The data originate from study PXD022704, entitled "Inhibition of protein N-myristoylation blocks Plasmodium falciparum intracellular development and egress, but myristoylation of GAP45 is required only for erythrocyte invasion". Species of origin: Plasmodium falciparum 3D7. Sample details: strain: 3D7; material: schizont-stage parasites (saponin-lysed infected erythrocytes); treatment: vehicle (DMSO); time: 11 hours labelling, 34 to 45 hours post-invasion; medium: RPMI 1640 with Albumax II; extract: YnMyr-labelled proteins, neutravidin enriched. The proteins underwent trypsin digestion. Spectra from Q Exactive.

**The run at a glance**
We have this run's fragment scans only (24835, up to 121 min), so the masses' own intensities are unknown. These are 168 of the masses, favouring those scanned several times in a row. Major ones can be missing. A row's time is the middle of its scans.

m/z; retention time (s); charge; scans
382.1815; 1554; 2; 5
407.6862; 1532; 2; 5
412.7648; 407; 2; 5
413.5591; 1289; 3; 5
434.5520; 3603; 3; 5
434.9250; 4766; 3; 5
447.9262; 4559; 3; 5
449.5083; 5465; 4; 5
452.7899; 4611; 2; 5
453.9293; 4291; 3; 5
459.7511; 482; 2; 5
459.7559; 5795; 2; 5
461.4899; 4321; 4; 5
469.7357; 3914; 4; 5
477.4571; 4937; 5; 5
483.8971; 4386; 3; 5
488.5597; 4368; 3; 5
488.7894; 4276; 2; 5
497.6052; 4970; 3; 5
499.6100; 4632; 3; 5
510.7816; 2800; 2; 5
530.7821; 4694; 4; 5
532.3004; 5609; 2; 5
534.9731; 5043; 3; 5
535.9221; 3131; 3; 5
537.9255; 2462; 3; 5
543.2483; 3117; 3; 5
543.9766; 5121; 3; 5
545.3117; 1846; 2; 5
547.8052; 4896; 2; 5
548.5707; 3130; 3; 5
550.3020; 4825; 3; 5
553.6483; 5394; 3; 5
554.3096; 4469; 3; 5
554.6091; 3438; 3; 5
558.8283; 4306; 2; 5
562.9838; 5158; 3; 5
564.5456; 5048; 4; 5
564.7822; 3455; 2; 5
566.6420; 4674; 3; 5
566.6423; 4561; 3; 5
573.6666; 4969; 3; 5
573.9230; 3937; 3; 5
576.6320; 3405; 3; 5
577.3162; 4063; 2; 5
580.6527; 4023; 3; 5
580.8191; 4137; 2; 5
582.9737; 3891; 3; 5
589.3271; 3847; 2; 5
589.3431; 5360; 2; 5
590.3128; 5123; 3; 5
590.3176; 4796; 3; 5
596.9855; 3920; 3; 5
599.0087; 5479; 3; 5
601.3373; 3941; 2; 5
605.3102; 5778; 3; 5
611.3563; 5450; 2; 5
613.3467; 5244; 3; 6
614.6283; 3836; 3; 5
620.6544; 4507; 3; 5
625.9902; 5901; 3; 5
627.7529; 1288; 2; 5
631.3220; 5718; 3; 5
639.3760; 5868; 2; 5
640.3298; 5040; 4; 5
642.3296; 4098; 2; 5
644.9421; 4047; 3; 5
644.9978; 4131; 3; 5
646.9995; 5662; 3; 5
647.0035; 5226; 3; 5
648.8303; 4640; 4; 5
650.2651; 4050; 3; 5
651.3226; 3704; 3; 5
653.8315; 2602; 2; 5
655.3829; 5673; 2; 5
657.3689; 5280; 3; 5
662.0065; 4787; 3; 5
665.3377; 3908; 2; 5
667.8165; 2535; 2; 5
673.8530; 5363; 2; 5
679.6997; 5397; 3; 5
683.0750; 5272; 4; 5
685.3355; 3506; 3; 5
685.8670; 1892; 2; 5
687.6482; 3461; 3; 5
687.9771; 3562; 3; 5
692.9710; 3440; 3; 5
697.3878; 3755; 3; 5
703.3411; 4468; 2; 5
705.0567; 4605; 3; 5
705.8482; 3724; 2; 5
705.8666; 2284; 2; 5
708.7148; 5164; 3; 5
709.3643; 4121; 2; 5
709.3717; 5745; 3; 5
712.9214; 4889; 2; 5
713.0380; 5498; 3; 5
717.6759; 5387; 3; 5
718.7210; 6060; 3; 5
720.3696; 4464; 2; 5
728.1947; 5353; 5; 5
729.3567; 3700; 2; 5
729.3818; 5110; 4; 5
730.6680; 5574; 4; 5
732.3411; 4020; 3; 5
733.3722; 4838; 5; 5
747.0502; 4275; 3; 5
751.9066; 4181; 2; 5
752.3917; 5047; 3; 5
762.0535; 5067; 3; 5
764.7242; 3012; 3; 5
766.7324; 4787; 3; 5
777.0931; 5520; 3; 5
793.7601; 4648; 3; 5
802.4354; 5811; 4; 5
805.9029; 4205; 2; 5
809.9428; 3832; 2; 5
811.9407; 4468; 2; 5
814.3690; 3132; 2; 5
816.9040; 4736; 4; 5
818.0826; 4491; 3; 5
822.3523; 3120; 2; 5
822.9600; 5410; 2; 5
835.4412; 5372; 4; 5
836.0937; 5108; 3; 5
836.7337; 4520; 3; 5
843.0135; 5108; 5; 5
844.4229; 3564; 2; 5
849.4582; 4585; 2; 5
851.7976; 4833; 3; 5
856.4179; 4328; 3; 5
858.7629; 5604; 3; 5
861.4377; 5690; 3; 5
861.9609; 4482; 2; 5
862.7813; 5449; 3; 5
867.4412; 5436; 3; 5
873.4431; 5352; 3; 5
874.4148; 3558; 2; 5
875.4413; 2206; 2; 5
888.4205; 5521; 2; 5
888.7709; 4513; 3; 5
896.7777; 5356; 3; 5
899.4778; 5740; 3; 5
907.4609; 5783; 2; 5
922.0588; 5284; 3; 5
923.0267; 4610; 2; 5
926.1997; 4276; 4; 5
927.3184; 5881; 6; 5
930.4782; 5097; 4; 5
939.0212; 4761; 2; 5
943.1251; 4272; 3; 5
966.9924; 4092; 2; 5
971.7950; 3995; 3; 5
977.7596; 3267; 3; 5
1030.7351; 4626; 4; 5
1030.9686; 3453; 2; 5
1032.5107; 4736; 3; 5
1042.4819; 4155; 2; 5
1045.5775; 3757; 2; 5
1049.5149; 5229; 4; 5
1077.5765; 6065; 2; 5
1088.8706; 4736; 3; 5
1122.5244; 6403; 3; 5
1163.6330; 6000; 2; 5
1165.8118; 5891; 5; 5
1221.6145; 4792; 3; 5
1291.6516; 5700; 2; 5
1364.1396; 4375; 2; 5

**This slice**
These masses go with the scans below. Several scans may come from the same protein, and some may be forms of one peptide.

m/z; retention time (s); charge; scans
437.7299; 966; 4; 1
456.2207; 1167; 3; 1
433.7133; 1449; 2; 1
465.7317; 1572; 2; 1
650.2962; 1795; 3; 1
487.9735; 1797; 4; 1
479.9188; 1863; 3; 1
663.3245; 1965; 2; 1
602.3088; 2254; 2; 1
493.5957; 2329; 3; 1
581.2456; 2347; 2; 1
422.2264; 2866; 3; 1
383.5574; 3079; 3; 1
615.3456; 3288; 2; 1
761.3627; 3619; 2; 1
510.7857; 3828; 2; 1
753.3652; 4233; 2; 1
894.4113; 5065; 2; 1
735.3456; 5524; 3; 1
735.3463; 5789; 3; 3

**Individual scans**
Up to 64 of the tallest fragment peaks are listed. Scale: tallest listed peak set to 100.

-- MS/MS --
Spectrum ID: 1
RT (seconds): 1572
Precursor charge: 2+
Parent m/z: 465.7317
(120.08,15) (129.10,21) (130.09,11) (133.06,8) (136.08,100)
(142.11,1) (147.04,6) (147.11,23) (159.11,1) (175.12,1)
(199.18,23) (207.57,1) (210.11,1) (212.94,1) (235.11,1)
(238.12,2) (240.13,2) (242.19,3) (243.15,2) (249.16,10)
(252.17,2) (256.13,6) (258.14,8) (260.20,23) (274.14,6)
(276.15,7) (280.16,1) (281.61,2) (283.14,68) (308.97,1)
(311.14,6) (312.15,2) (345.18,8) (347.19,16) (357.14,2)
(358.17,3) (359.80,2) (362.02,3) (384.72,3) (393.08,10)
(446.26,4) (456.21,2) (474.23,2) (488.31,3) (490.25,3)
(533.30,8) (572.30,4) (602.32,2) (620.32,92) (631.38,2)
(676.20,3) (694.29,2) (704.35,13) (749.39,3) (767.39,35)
Assignments: 147.11 y1 +K, 276.15 y2 +E, 347.19 y3 +A, 446.26 y4 +V, 533.30 y5 +S, 620.32 y6 +S, 767.39 y7 +F, 311.14 b2 +YF, 129.10 y1-H2O, 130.09 y1-NH3, 258.14 y2-H2O, 602.32 y6-H2O, 749.39 y7-H2O, 283.14 a2, 256.13 internal SSV-H2O, 274.14 internal SSV, 345.18 internal SSVA, 136.08 immonium Y
Shortlist:
- YFSSVAEK (0.99)
From: 60S ribosomal protein L27a, putative (PF3D7_0618300, C6KT23)

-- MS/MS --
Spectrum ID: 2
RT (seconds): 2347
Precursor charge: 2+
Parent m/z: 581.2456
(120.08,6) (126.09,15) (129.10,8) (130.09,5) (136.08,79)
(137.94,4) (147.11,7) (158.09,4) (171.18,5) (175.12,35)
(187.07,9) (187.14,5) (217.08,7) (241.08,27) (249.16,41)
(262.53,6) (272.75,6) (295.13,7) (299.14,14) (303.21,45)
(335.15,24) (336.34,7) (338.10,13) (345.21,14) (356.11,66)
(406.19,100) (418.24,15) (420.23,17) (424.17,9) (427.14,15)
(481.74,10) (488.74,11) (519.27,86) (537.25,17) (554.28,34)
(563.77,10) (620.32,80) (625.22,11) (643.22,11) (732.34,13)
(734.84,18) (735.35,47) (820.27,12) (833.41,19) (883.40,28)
Assignments: nothing assigned
Shortlist: no reliable match

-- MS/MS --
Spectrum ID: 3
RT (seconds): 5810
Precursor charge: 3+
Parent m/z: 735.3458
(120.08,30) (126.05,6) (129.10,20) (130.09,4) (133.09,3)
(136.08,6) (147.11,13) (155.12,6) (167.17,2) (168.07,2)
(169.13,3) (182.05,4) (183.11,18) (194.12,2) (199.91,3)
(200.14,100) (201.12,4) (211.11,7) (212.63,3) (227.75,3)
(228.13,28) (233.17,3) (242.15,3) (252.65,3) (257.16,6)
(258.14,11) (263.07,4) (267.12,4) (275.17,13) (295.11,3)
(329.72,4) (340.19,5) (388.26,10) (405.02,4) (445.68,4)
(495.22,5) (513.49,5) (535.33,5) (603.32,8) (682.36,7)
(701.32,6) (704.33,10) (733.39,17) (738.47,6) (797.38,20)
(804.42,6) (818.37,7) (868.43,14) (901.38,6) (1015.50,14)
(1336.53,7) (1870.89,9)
Assignments: 147.11 y1 +K, 275.17 y2 +Q, 388.26 y3 +I, 535.33 y4 +F, 682.36 y5 +M(+15.99), 797.38 y6 +D, 868.43 y7 +A, 1015.50 y8 +F, 228.13 b2 +NL, 818.37 b7, 704.33 b12 2+, 129.10 y1-H2O, 130.09 y1-NH3, 257.16 y2-H2O, 258.14 y2-NH3, 733.39 y6-CH4SO, 804.42 y7-CH4SO, 211.11 b2-NH3, 200.14 a2, 183.11 internal LS-H2O, 201.12 internal LS, 242.15 internal IQ, 263.07 internal DM(+15.99), 267.12 internal M(+15.99)F-CO, 295.11 internal M(+15.99)F
Shortlist:
- NLSDMKEIEEFADM(+15.99)FIQK (0.99)
From: Translocation protein SEC62 (PF3D7_1438100, Q8IL86)

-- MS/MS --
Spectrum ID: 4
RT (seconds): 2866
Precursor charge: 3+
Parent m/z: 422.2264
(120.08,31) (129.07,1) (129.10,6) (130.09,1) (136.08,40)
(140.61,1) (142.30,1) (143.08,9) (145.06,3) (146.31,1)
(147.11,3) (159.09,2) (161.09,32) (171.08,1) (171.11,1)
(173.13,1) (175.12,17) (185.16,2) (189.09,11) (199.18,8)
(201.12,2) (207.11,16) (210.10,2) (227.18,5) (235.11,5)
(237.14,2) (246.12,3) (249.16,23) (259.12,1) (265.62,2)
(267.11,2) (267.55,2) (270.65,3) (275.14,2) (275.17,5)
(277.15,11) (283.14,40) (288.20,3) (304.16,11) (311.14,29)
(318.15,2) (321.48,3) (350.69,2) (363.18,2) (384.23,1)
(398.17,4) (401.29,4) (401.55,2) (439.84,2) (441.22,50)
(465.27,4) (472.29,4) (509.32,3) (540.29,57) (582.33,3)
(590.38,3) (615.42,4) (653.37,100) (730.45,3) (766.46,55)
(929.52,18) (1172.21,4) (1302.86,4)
Assignments: 175.12 y1 +R, 304.16 y2 +E, 441.22 y3 +H, 540.29 y4 +V, 270.65 y4 2+, 653.37 y5 +L, 766.46 y6 +I, 929.52 y7 +Y, 465.27 y7 2+, 189.09 b2 +TS, 171.08 b2-H2O, 318.15 b3-H2O, 161.09 a2, 199.18 internal IL-CO, 207.11 internal SF-CO, 227.18 internal IL, 235.11 internal SF, 237.14 internal VH, 249.16 internal YI-CO, 267.11 internal HE, 277.15 internal YI, 283.14 internal FY-CO, 311.14 internal FY, 398.17 internal SFY, 136.08 immonium Y
Shortlist:
- TSFYILVHER (0.99)
From: Translocation protein SEC62 (PF3D7_1438100, Q8IL86)

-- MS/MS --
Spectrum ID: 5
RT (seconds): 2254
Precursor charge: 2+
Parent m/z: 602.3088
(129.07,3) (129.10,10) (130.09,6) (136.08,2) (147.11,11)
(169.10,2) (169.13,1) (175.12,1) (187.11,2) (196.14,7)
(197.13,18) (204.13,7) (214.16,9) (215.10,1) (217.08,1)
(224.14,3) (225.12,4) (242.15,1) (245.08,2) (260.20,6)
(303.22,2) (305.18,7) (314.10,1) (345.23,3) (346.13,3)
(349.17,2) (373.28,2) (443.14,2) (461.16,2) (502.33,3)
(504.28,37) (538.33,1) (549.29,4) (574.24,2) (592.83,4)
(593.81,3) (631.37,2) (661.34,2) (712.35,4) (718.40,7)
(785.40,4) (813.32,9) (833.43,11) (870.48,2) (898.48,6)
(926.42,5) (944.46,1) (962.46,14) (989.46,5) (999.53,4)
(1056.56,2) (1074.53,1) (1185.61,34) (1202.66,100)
Assignments: 147.11 y1 +K, 260.20 y2 +I, 373.28 y3 +I, 502.33 y4 +E, 631.37 y5 +E, 718.40 y6 +S, 833.43 y7 +D, 962.46 y8 +E, 242.15 b2 +QI, 129.10 y1-H2O, 130.09 y1-NH3, 944.46 y8-H2O, 224.14 b2-H2O, 225.12 b2-NH3, 813.32 b7-H2O, 926.42 b8-H2O, 214.16 a2, 346.13 internal SEE, 461.16 internal EDSE
Shortlist:
- QIEDSEEIIK (0.99)
From: Inner membrane complex protein 1c, putative (PF3D7_1003600, Q8IK01)
Looks chimeric with: VDNYYSLSDK [z=2] - 215.10 b2, 349.17 y3, 549.29 y5, 712.35 y6, 989.46 y8

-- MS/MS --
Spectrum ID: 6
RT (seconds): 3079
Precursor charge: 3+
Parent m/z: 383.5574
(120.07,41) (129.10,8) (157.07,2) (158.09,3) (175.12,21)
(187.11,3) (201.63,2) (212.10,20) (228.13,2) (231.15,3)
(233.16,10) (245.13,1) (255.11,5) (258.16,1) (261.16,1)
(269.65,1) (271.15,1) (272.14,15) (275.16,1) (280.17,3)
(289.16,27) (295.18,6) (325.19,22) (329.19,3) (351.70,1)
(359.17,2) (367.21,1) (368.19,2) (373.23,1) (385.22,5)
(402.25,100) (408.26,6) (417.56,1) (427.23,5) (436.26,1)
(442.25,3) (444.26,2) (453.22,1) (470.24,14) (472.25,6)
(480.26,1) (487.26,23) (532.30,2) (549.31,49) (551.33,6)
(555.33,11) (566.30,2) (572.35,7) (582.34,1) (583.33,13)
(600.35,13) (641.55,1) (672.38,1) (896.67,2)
Assignments: 175.12 y1 +R, 289.16 y2 +N, 402.25 y3 +I, 201.63 y3 2+, 549.31 y4 +F, 275.16 y4 2+, 373.23 b3 +KFP, 487.26 b4 +N, 600.35 b5 +L, 158.09 y1-NH3, 271.15 y2-H2O, 272.14 y2-NH3, 385.22 y3-NH3, 258.16 b2-H2O, 470.24 b4-NH3, 582.34 b5-H2O, 583.33 b5-NH3, 572.35 a5, 212.10 internal PN, 228.13 internal NL, 245.13 internal FP, 325.19 internal PNL, 359.17 internal FPN, 472.25 internal FPNL
Shortlist:
- KFPNLFINR (0.99)
From: Translocation protein SEC62 (PF3D7_1438100, Q8IL86)

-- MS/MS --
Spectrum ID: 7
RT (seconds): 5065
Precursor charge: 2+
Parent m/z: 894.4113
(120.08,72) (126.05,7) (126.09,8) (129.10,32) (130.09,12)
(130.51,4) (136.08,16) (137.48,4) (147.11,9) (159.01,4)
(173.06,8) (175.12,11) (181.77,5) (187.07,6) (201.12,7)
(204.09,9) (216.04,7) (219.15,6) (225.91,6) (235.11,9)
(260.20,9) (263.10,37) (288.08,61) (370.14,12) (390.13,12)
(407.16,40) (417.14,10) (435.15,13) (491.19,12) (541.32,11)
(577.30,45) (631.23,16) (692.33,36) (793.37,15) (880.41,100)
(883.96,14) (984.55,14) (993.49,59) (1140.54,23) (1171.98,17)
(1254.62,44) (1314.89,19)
Assignments: 147.11 y1 +K, 260.20 y2 +L, 577.30 y5 +GEM, 692.33 y6 +N(+0.98), 793.37 y7 +T, 880.41 y8 +S, 993.49 y9 +L, 1254.62 y11 +NF, 173.06 b2 +GD, 288.08 b3 +D, 435.15 b4 +F, 129.10 y1-H2O, 130.09 y1-NH3, 417.14 b4-H2O, 631.23 b6-NH3, 407.16 a4, 187.07 internal GE, 201.12 internal LS, 235.11 internal DF-CO, 263.10 internal DF, 120.08 immonium F
Shortlist:
- GDDFVNFLSTN(+0.98)GEMLK (0.99)
From: Translocation protein SEC62 (PF3D7_1438100, Q8IL86)

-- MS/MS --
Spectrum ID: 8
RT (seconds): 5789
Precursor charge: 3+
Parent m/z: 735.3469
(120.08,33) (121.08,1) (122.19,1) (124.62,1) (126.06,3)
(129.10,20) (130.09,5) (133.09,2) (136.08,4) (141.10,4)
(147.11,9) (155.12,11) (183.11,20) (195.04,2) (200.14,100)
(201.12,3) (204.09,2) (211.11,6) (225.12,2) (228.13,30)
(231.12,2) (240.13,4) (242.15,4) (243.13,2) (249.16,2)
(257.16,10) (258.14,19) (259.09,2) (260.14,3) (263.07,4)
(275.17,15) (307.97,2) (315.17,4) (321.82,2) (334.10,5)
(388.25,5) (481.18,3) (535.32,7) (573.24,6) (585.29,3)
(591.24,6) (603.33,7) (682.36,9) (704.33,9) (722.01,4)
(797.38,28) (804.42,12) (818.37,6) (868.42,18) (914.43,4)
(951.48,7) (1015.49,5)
Same precursor as scan 3 and at about the same time. Shared peaks include scan 3's y1, y2, y3, y4, y5, y6, y7 and y8.
Assignments: 147.11 y1 +K, 275.17 y2 +Q, 388.25 y3 +I, 535.32 y4 +F, 682.36 y5 +M(+15.99), 797.38 y6 +D, 868.42 y7 +A, 1015.49 y8 +F, 228.13 b2 +NL, 315.17 b3 +S, 818.37 b7, 704.33 b12 2+, 129.10 y1-H2O, 130.09 y1-NH3, 257.16 y2-H2O, 258.14 y2-NH3, 804.42 y7-CH4SO, 211.11 b2-NH3, 914.43 b8-NH3, 200.14 a2, 183.11 internal LS-H2O, 201.12 internal LS, 225.12 internal EI-H2O, 242.15 internal IQ, 243.13 internal EI, 259.09 internal EE, 260.14 internal MK, 263.07 internal DM(+15.99), 334.10 internal SDM, 481.18 internal FADM(+15.99)
Shortlist:
- NLSDMKEIEEFADM(+15.99)FIQK (0.99)
From: Translocation protein SEC62 (PF3D7_1438100, Q8IL86)

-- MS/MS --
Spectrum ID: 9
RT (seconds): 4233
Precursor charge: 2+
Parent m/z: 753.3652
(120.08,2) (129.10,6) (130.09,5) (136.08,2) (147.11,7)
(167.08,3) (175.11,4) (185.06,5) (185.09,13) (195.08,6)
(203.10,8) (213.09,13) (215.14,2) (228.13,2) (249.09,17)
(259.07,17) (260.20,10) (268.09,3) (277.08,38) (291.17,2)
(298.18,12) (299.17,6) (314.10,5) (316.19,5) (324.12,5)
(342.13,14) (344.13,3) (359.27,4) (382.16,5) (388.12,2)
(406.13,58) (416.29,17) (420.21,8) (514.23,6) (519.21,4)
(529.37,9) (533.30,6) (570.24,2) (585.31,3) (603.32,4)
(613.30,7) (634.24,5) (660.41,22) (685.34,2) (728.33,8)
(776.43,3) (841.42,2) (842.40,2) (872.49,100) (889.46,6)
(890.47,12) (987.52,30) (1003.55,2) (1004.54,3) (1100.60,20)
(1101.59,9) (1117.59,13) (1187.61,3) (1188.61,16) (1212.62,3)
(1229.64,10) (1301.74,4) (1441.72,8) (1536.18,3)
Assignments: 147.11 y1 +K, 260.20 y2 +L, 359.27 y3 +V, 416.29 y4 +G, 529.37 y5 +L, 660.41 y6 +M, 872.49 y8 +PD, 987.52 y9 +D, 1100.60 y10 +L, 1229.64 y11 +E, 277.08 b2 +M(+15.99)E, 406.13 b3 +E, 519.21 b4 +L, 634.24 b5 +D, 129.10 y1-H2O, 130.09 y1-NH3, 1212.62 y11-NH3, 213.09 b2-CH4SO, 259.07 b2-H2O, 342.13 b3-CH4SO, 388.12 b3-H2O, 570.24 b5-CH4SO, 249.09 a2, 344.13 internal PDM, 514.23 internal PDMLG, 613.30 internal PDMLGV
Shortlist:
- M(+15.99)EELDPDMLGVLK (0.99)
From: Translocation protein SEC62 (PF3D7_1438100, Q8IL86)
Looks chimeric with: TTIANINELIEGSK [z=2] - 203.10 b2, 291.17 y3, 316.19 b3, 420.21 y4, 889.46 y8

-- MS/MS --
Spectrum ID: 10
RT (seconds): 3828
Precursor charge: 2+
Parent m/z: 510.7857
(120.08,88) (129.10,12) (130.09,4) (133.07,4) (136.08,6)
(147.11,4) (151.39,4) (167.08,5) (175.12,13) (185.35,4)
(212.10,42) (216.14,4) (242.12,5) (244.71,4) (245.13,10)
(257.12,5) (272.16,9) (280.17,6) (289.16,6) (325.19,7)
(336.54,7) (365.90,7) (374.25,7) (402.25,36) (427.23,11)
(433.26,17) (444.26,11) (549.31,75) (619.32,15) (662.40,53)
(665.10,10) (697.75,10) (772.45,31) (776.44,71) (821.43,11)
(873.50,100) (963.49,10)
Relative to scan 6, the neutral mass is about 128.09 Da lighter. Recurring here: that scan's y1, y2, y3 and y4. Shifted by that mass: scan 6's b3 to 245.13 (b2 here).
Assignments: 175.12 y1 +R, 289.16 y2 +N, 402.25 y3 +I, 549.31 y4 +F, 662.40 y5 +L, 776.44 y6 +N, 873.50 y7 +P, 245.13 b2 +FP, 619.32 b5 +NLF, 212.10 internal PN, 325.19 internal PNL, 374.25 internal LFI
Shortlist:
- FPNLFINR (0.99)
From: Translocation protein SEC62 (PF3D7_1438100, Q8IL86)

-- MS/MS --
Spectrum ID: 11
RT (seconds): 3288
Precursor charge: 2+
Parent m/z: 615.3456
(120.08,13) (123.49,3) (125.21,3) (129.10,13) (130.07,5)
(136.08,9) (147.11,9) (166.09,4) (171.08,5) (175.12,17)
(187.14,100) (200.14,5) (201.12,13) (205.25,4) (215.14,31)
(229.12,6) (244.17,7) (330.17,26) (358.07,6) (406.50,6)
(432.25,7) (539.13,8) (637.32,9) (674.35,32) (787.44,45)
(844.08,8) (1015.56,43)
Assignments: 175.12 y1 +R, 432.25 y4 +SGI, 674.35 y6 +NQ, 787.44 y7 +L, 1015.56 y9 +DI, 215.14 b2 +TI, 330.17 b3 +D, 187.14 a2, 201.12 internal ID-CO, 229.12 internal ID
Shortlist:
- TIDILNQSGIR (0.99)
From: Guanylate cyclase alpha (GCalpha, Q8IHY1)

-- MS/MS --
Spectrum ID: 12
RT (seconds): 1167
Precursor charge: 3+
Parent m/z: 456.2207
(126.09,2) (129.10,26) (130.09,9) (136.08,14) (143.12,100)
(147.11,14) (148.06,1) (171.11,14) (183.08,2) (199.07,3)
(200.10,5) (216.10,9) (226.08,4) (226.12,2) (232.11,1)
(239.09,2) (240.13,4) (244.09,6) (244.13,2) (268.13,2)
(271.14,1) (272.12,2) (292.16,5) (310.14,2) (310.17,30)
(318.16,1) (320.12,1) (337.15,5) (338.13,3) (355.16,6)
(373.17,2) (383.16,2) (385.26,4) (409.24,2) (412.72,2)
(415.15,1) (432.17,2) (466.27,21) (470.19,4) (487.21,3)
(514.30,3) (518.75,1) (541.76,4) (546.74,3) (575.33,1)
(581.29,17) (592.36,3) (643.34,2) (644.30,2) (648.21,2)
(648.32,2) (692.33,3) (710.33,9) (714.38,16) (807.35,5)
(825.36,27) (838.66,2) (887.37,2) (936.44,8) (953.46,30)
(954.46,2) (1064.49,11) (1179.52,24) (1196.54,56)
Assignments: 147.11 y1 +K, 310.17 y2 +Y, 409.24 y3 +V, 466.27 y4 +G, 581.29 y5 +N(+0.98), 710.33 y6 +E, 825.36 y7 +D, 953.46 y8 +K, 541.76 y9 2+ +E, 1196.54 y10 +N, 171.11 b2 +GI, 129.10 y1-H2O, 130.09 y1-NH3, 292.16 y2-H2O, 692.33 y6-H2O, 807.35 y7-H2O, 936.44 y8-NH3, 1064.49 y9-H2O, 1179.52 y10-NH3, 268.13 b3-NH3, 143.12 a2, 216.10 internal NE-CO, 226.08 internal NE-H2O, 244.09 internal NE, 244.13 internal KD, 272.12 internal N(+0.98)GV, 355.16 internal EKD-H2O, 373.17 internal EKD, 487.21 internal NEKD, 136.08 immonium Y
Shortlist:
- GINEKDEN(+0.98)GVYK (0.99)
From: Translocation protein SEC62 (PF3D7_1438100, Q8IL86)

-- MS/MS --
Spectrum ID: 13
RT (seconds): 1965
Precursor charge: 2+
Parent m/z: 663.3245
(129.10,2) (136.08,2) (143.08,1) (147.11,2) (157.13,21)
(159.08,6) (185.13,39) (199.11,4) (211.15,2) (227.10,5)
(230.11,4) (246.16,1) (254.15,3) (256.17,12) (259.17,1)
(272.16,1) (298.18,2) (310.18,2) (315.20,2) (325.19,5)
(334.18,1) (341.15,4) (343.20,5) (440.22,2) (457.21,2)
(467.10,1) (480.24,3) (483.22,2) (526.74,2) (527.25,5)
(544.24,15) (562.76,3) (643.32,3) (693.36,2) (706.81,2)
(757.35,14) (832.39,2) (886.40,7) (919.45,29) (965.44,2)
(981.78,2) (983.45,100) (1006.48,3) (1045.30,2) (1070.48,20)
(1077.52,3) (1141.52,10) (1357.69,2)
Assignments: 147.11 y1 +K, 310.18 y2 +Y, 457.21 y3 +M(+15.99), 544.24 y4 +S, 643.32 y5 +V, 757.35 y6 +N, 886.40 y7 +E, 983.45 y8 +P, 1070.48 y9 +S, 1141.52 y10 +A, 185.13 b2 +LA, 256.17 b3 +A, 343.20 b4 +S, 129.10 y1-H2O, 480.24 y4-CH4SO, 693.36 y6-CH4SO, 919.45 y8-CH4SO, 965.44 y8-H2O, 1006.48 y9-CH4SO, 526.74 y9-H2O 2+, 1077.52 y10-CH4SO, 325.19 b4-H2O, 157.13 a2, 315.20 a4, 143.08 internal AA, 159.08 internal AS, 199.11 internal PE-CO, 227.10 internal PE, 230.11 internal AAS, 341.15 internal PEN, 440.22 internal PENV, 527.25 internal PENVS, 136.08 immonium Y
Shortlist:
- LAASPENVSM(+15.99)YK (0.99)
From: Translocation protein SEC62 (PF3D7_1438100, Q8IL86)

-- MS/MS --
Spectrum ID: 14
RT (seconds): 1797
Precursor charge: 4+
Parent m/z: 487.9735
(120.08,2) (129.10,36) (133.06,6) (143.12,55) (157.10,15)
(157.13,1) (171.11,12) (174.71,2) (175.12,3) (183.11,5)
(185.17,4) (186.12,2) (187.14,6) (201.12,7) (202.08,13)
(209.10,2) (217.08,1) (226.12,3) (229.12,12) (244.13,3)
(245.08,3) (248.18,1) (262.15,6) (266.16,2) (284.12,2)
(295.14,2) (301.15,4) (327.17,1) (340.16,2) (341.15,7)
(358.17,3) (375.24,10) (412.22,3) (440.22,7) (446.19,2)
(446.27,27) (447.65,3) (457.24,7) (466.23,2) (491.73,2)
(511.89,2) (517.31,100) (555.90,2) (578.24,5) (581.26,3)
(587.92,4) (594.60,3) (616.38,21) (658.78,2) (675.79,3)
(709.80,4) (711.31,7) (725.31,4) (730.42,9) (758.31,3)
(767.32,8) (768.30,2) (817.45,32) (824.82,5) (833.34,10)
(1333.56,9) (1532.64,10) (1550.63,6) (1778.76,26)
Assignments: 133.06 y1 +N, 578.24 y5, 725.31 y6 +F, 675.79 y11 2+, 711.31 y12 2+ +A, 833.34 y14 2+ +DE, 555.90 y14 3+, 1778.76 y15 +L, 171.11 b2 +AV, 446.19 y4-NH3, 1333.56 y11-NH3, 1532.64 y13-H2O, 767.32 y13-NH3 2+, 824.82 y14-NH3 2+, 143.12 a2, 120.08 immonium F
Shortlist:
- AVLDEAHKEAC(+57.02)FDKSDN (0.99)
From: Translocation protein SEC62 (PF3D7_1438100, Q8IL86)
Looks chimeric with: GVSNVAALSR [z=2] - 157.10 b2, 175.12 y1, 244.13 b3, 262.15 y2, 375.24 y3, 446.27 y4, 457.24 b5, 517.31 y5, 616.38 y6, 730.42 y7, 817.45 y8

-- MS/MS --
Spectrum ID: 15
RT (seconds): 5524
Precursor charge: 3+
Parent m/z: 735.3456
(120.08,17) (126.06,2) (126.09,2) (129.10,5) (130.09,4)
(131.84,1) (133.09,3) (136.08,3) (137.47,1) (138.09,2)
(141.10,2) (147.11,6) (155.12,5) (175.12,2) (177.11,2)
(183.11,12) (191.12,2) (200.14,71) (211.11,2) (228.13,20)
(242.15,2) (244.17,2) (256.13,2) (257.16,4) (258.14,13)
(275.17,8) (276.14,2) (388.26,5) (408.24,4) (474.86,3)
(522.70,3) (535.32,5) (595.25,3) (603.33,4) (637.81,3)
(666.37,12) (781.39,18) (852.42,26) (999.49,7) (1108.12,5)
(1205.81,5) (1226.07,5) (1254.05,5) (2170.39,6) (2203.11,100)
The same precursor as scan 3, but 5 min earlier. A modification may sit on another residue here, which would move the fragments between the two sites. The peaks in common include scan 3's b2, y1, y2, y3 and y4.
Assignments: 147.11 y1 +K, 275.17 y2 +Q, 138.09 y2 2+, 388.26 y3 +I, 535.32 y4 +F, 666.37 y5 +M, 781.39 y6 +D, 852.42 y7 +A, 999.49 y8 +F, 228.13 b2 +NL, 129.10 y1-H2O, 130.09 y1-NH3, 257.16 y2-H2O, 258.14 y2-NH3, 211.11 b2-NH3, 200.14 a2, 242.15 internal IQ, 276.14 internal M(+15.99)K
Shortlist:
- NLSDM(+15.99)KEIEEFADMFIQK (0.99)
From: Translocation protein SEC62 (PF3D7_1438100, Q8IL86)

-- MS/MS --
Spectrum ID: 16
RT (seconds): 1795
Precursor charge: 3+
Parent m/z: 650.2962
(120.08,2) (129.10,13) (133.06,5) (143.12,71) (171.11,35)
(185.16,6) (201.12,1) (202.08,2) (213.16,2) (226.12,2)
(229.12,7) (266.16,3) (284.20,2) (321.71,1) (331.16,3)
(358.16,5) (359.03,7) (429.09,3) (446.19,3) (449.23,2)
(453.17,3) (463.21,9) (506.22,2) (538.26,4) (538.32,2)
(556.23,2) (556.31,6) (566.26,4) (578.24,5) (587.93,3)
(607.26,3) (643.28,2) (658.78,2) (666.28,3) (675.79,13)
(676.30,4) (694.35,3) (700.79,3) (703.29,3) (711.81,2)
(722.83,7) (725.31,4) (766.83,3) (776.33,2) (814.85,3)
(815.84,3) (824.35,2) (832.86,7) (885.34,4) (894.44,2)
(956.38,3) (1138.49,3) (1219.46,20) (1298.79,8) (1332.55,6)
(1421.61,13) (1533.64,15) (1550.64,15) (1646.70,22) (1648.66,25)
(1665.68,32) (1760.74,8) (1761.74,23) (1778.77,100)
Same neutral mass as scan 14, in a different charge state and at about the same time. Recurring here: scan 14's b2, y1, y5, y6, y11 2+ and y15.
Assignments: 133.06 y1 +N, 463.21 y4 +KSD, 578.24 y5 +D, 725.31 y6 +F, 885.34 y7 +C(+57.02), 956.38 y8 +A, 607.26 y10 2+ +KE, 675.79 y11 2+ +H, 1421.61 y12 +A, 1550.64 y13 +E, 1665.68 y14 +D, 1778.77 y15 +L, 171.11 b2 +AV, 284.20 b3 +L, 446.19 y4-NH3, 1332.55 y11-H2O, 1533.64 y13-NH3, 766.83 y13-H2O 2+, 1648.66 y14-NH3, 1760.74 y15-H2O, 1761.74 y15-NH3, 143.12 a2, 185.16 internal VL-CO, 201.12 internal LD-CO, 213.16 internal VL, 229.12 internal LD, 266.16 internal HK, 331.16 internal DKS, 358.16 internal LDE, 453.17 internal DEAH, 120.08 immonium F
Shortlist:
- AVLDEAHKEAC(+57.02)FDKSDN (0.99)
From: Translocation protein SEC62 (PF3D7_1438100, Q8IL86)

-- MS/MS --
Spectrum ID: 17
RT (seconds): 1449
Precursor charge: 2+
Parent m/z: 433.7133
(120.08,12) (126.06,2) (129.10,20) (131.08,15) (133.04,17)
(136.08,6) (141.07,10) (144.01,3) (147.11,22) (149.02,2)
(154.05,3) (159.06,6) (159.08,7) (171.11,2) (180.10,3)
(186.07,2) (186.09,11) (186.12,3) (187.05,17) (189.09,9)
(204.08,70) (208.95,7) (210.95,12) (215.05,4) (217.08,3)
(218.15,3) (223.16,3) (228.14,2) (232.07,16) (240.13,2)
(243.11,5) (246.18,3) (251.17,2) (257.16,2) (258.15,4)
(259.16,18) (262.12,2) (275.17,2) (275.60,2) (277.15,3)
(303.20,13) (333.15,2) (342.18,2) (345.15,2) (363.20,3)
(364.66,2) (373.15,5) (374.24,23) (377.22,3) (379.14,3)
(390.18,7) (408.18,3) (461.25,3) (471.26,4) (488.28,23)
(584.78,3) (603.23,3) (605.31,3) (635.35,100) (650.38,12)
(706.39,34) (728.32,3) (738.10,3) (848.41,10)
Assignments: 147.11 y1 +K, 246.18 y2 +V, 303.20 y3 +G, 374.24 y4 +A, 488.28 y5 +N, 635.35 y6 +F, 706.39 y7 +A, 232.07 b2 +C(+57.02)A, 379.14 b3 +F, 129.10 y1-H2O, 471.26 y5-NH3, 603.23 b6-H2O, 133.04 a1, 204.08 a2, 186.09 internal NA, 228.14 internal AGV, 243.11 internal NAG, 262.12 internal FN, 333.15 internal AFN, 342.18 internal NAGV, 390.18 internal FNAG
Shortlist:
- C(+57.02)AFNAGVK (0.99)
From: Translocation protein SEC62 (PF3D7_1438100, Q8IL86)

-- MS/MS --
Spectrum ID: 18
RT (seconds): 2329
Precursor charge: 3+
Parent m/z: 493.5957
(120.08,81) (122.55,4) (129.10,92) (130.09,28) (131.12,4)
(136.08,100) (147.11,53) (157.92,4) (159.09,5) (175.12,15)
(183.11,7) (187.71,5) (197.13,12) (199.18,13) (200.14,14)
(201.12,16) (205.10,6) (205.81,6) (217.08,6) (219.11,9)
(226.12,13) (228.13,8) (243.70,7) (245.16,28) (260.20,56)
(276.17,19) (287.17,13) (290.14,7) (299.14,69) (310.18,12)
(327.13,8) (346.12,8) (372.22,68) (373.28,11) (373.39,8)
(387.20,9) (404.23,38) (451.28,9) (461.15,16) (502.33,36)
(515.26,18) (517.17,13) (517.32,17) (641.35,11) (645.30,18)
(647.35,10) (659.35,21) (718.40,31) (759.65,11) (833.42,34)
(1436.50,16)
Compared with scan 5, the neutral mass is about 275.16 Da heavier. The peaks in common include scan 5's y1, y2, y3, y4, y6 and y7. Shifted by that mass: scan 5's b2 to 517.32 (b4 here).
Assignments: 147.11 y1 +K, 260.20 y2 +I, 373.28 y3 +I, 502.33 y4 +E, 718.40 y6 +SE, 833.42 y7 +D, 276.17 b2 +FK, 404.23 b3 +Q, 517.32 b4 +I, 129.10 y1-H2O, 130.09 y1-NH3, 387.20 b3-NH3, 346.12 internal SEE, 461.15 internal EDSE, 120.08 immonium F
Shortlist:
- FKQIEDSEEIIK (0.99)
From: Inner membrane complex protein 1c, putative (PF3D7_1003600, Q8IK01)

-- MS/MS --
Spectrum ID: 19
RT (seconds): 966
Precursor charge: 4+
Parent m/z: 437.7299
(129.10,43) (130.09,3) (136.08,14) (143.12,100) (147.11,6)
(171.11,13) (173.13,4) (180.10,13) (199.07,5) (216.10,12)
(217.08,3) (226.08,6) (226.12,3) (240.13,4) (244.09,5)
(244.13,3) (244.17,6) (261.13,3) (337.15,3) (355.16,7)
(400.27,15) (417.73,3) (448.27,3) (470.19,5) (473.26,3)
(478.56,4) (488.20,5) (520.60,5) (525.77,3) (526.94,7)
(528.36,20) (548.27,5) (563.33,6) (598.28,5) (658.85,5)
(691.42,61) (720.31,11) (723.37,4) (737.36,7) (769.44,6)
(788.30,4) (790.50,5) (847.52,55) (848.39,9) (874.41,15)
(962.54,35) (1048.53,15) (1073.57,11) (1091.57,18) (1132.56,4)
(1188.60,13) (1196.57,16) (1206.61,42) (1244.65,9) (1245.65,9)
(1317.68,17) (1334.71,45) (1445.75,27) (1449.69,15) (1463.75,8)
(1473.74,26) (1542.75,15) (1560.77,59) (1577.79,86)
Compared with scan 12, this peptide measures about 381.25 Da heavier. Recurring here: scan 12's b2 and y1. Moved by the same mass: that scan's y2 to 691.42 (y5 here), y3 to 790.50 (y6 here), y4 to 847.52 (y7 here), y5 to 962.54 (y8 here), y7 to 1206.61 (y10 here).
Assignments: 147.11 y1 +K, 244.17 y2 +P, 400.27 y3 +R, 528.36 y4 +K, 691.42 y5 +Y, 790.50 y6 +V, 847.52 y7 +G, 962.54 y8 +N(+0.98), 1206.61 y10 +DE, 1334.71 y11 +K, 1463.75 y12 +E, 1577.79 y13 +N, 171.11 b2 +GI, 129.10 y1-H2O, 130.09 y1-NH3, 473.26 y8-NH3 2+, 1073.57 y9-H2O, 1188.60 y10-H2O, 1317.68 y11-NH3, 658.85 y11-H2O 2+, 1445.75 y12-H2O, 723.37 y12-H2O 2+, 1560.77 y13-NH3, 143.12 a2, 216.10 internal NE-CO, 226.08 internal NE-H2O, 244.09 internal NE, 244.13 internal KD, 448.27 internal YKR, 488.20 internal KDEN(+0.98), 136.08 immonium Y
Shortlist:
- GINEKDEN(+0.98)GVYKRPK (0.99)
From: Translocation protein SEC62 (PF3D7_1438100, Q8IL86)

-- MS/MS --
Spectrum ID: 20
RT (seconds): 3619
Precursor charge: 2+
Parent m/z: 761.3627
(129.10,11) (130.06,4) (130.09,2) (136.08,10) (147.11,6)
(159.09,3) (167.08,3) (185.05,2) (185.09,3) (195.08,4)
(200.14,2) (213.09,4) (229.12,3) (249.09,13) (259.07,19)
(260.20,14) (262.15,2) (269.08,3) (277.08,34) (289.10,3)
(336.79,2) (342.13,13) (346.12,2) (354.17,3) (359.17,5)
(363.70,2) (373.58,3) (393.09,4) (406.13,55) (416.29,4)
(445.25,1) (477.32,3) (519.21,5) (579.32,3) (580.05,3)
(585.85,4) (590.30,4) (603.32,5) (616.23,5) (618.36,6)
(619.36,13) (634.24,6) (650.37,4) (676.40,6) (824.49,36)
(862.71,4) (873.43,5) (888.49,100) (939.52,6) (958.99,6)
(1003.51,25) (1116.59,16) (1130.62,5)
Compared with scan 9, this peptide measures about 16.00 Da heavier. Recurring here: scan 9's b2, b3, b4, b5, y1, y2 and y4. Moved by the same mass: scan 9's y6 to 676.40, y8 to 888.49, y9 to 1003.51, y10 to 1116.59.
Assignments: 147.11 y1 +K, 260.20 y2 +L, 416.29 y4 +GV, 676.40 y6 +M(+15.99)L, 888.49 y8 +PD, 1003.51 y9 +D, 1116.59 y10 +L, 277.08 b2 +M(+15.99)E, 406.13 b3 +E, 519.21 b4 +L, 634.24 b5 +D, 130.09 y1-NH3, 824.49 y8-CH4SO, 213.09 b2-CH4SO, 259.07 b2-H2O, 342.13 b3-CH4SO, 616.23 b5-H2O, 249.09 a2, 229.12 internal LD
Shortlist:
- M(+15.99)EELDPDM(+15.99)LGVLK (0.99)
From: Translocation protein SEC62 (PF3D7_1438100, Q8IL86)

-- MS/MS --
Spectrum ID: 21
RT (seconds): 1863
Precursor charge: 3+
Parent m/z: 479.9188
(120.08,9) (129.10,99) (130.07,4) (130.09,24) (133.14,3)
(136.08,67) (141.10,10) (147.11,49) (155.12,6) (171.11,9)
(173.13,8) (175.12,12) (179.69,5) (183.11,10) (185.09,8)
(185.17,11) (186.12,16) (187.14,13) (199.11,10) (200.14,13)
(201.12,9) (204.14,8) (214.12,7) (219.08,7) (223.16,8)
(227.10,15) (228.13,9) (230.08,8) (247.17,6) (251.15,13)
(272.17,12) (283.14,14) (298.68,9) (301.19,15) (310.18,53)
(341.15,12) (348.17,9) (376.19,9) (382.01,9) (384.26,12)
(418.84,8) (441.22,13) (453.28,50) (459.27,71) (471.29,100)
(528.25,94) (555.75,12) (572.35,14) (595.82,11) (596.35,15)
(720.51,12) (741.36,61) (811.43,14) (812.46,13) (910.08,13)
Assignments: 147.11 y1 +K, 310.18 y2 +Y, 441.22 y3 +M, 528.25 y4 +S, 741.36 y6 +NV, 384.26 b4, 471.29 b5 +S, 811.43 b8 +PEN, 129.10 y1-H2O, 130.09 y1-NH3, 453.28 b5-H2O, 185.09 internal SP, 186.12 internal NV-CO, 199.11 internal PE-CO, 214.12 internal NV, 219.08 internal SM, 227.10 internal PE, 341.15 internal PEN, 136.08 immonium Y
Shortlist:
- KLAASPENVSMYK (0.99)
From: Translocation protein SEC62 (PF3D7_1438100, Q8IL86)

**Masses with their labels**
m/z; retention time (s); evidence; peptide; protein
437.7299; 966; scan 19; GINEKDEN(+0.98)GVYKRPK; Translocation protein SEC62 (Q8IL86)
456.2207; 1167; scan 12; GINEKDEN(+0.98)GVYK; Translocation protein SEC62 (Q8IL86)
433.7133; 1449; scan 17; C(+57.02)AFNAGVK; Translocation protein SEC62 (Q8IL86)
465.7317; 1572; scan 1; YFSSVAEK; 60S ribosomal protein L27a, putative (C6KT23)
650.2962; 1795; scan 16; AVLDEAHKEAC(+57.02)FDKSDN; Translocation protein SEC62 (Q8IL86)
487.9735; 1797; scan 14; AVLDEAHKEAC(+57.02)FDKSDN; Translocation protein SEC62 (Q8IL86)
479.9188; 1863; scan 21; KLAASPENVSMYK; Translocation protein SEC62 (Q8IL86)
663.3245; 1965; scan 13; LAASPENVSM(+15.99)YK; Translocation protein SEC62 (Q8IL86)
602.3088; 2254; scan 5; QIEDSEEIIK; Inner membrane complex protein 1c, putative (Q8IK01)
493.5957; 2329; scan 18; FKQIEDSEEIIK; Inner membrane complex protein 1c, putative (Q8IK01)
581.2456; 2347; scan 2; not assigned; -
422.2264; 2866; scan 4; TSFYILVHER; Translocation protein SEC62 (Q8IL86)
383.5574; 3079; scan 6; KFPNLFINR; Translocation protein SEC62 (Q8IL86)
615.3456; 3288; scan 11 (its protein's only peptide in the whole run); TIDILNQSGIR; GCalpha (rests on one peptide)
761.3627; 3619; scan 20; M(+15.99)EELDPDM(+15.99)LGVLK; Translocation protein SEC62 (Q8IL86)
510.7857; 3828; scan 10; FPNLFINR; Translocation protein SEC62 (Q8IL86)
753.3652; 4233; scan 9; M(+15.99)EELDPDMLGVLK; Translocation protein SEC62 (Q8IL86)
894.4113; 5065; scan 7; GDDFVNFLSTN(+0.98)GEMLK; Translocation protein SEC62 (Q8IL86)
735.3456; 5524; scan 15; NLSDM(+15.99)KEIEEFADMFIQK; Translocation protein SEC62 (Q8IL86)
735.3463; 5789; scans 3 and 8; NLSDMKEIEEFADM(+15.99)FIQK; Translocation protein SEC62 (Q8IL86)

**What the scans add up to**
- Scans 3, 4, 6, 7, 8, 9, 10, 12, 13, 14, 15, 16, 17, 19, 20 and 21: 12 peptides of Translocation protein SEC62 (PF3D7_1438100, Q8IL86). These scans cover residues 5-25, 42-57, 59-85, 98-112, 128-137, 279-291 and 361-377 of its 377 residues.
- Scans 5 and 18: 2 peptides of Inner membrane complex protein 1c, putative (PF3D7_1003600, Q8IK01). These scans cover residues 140-151 of its 281 residues.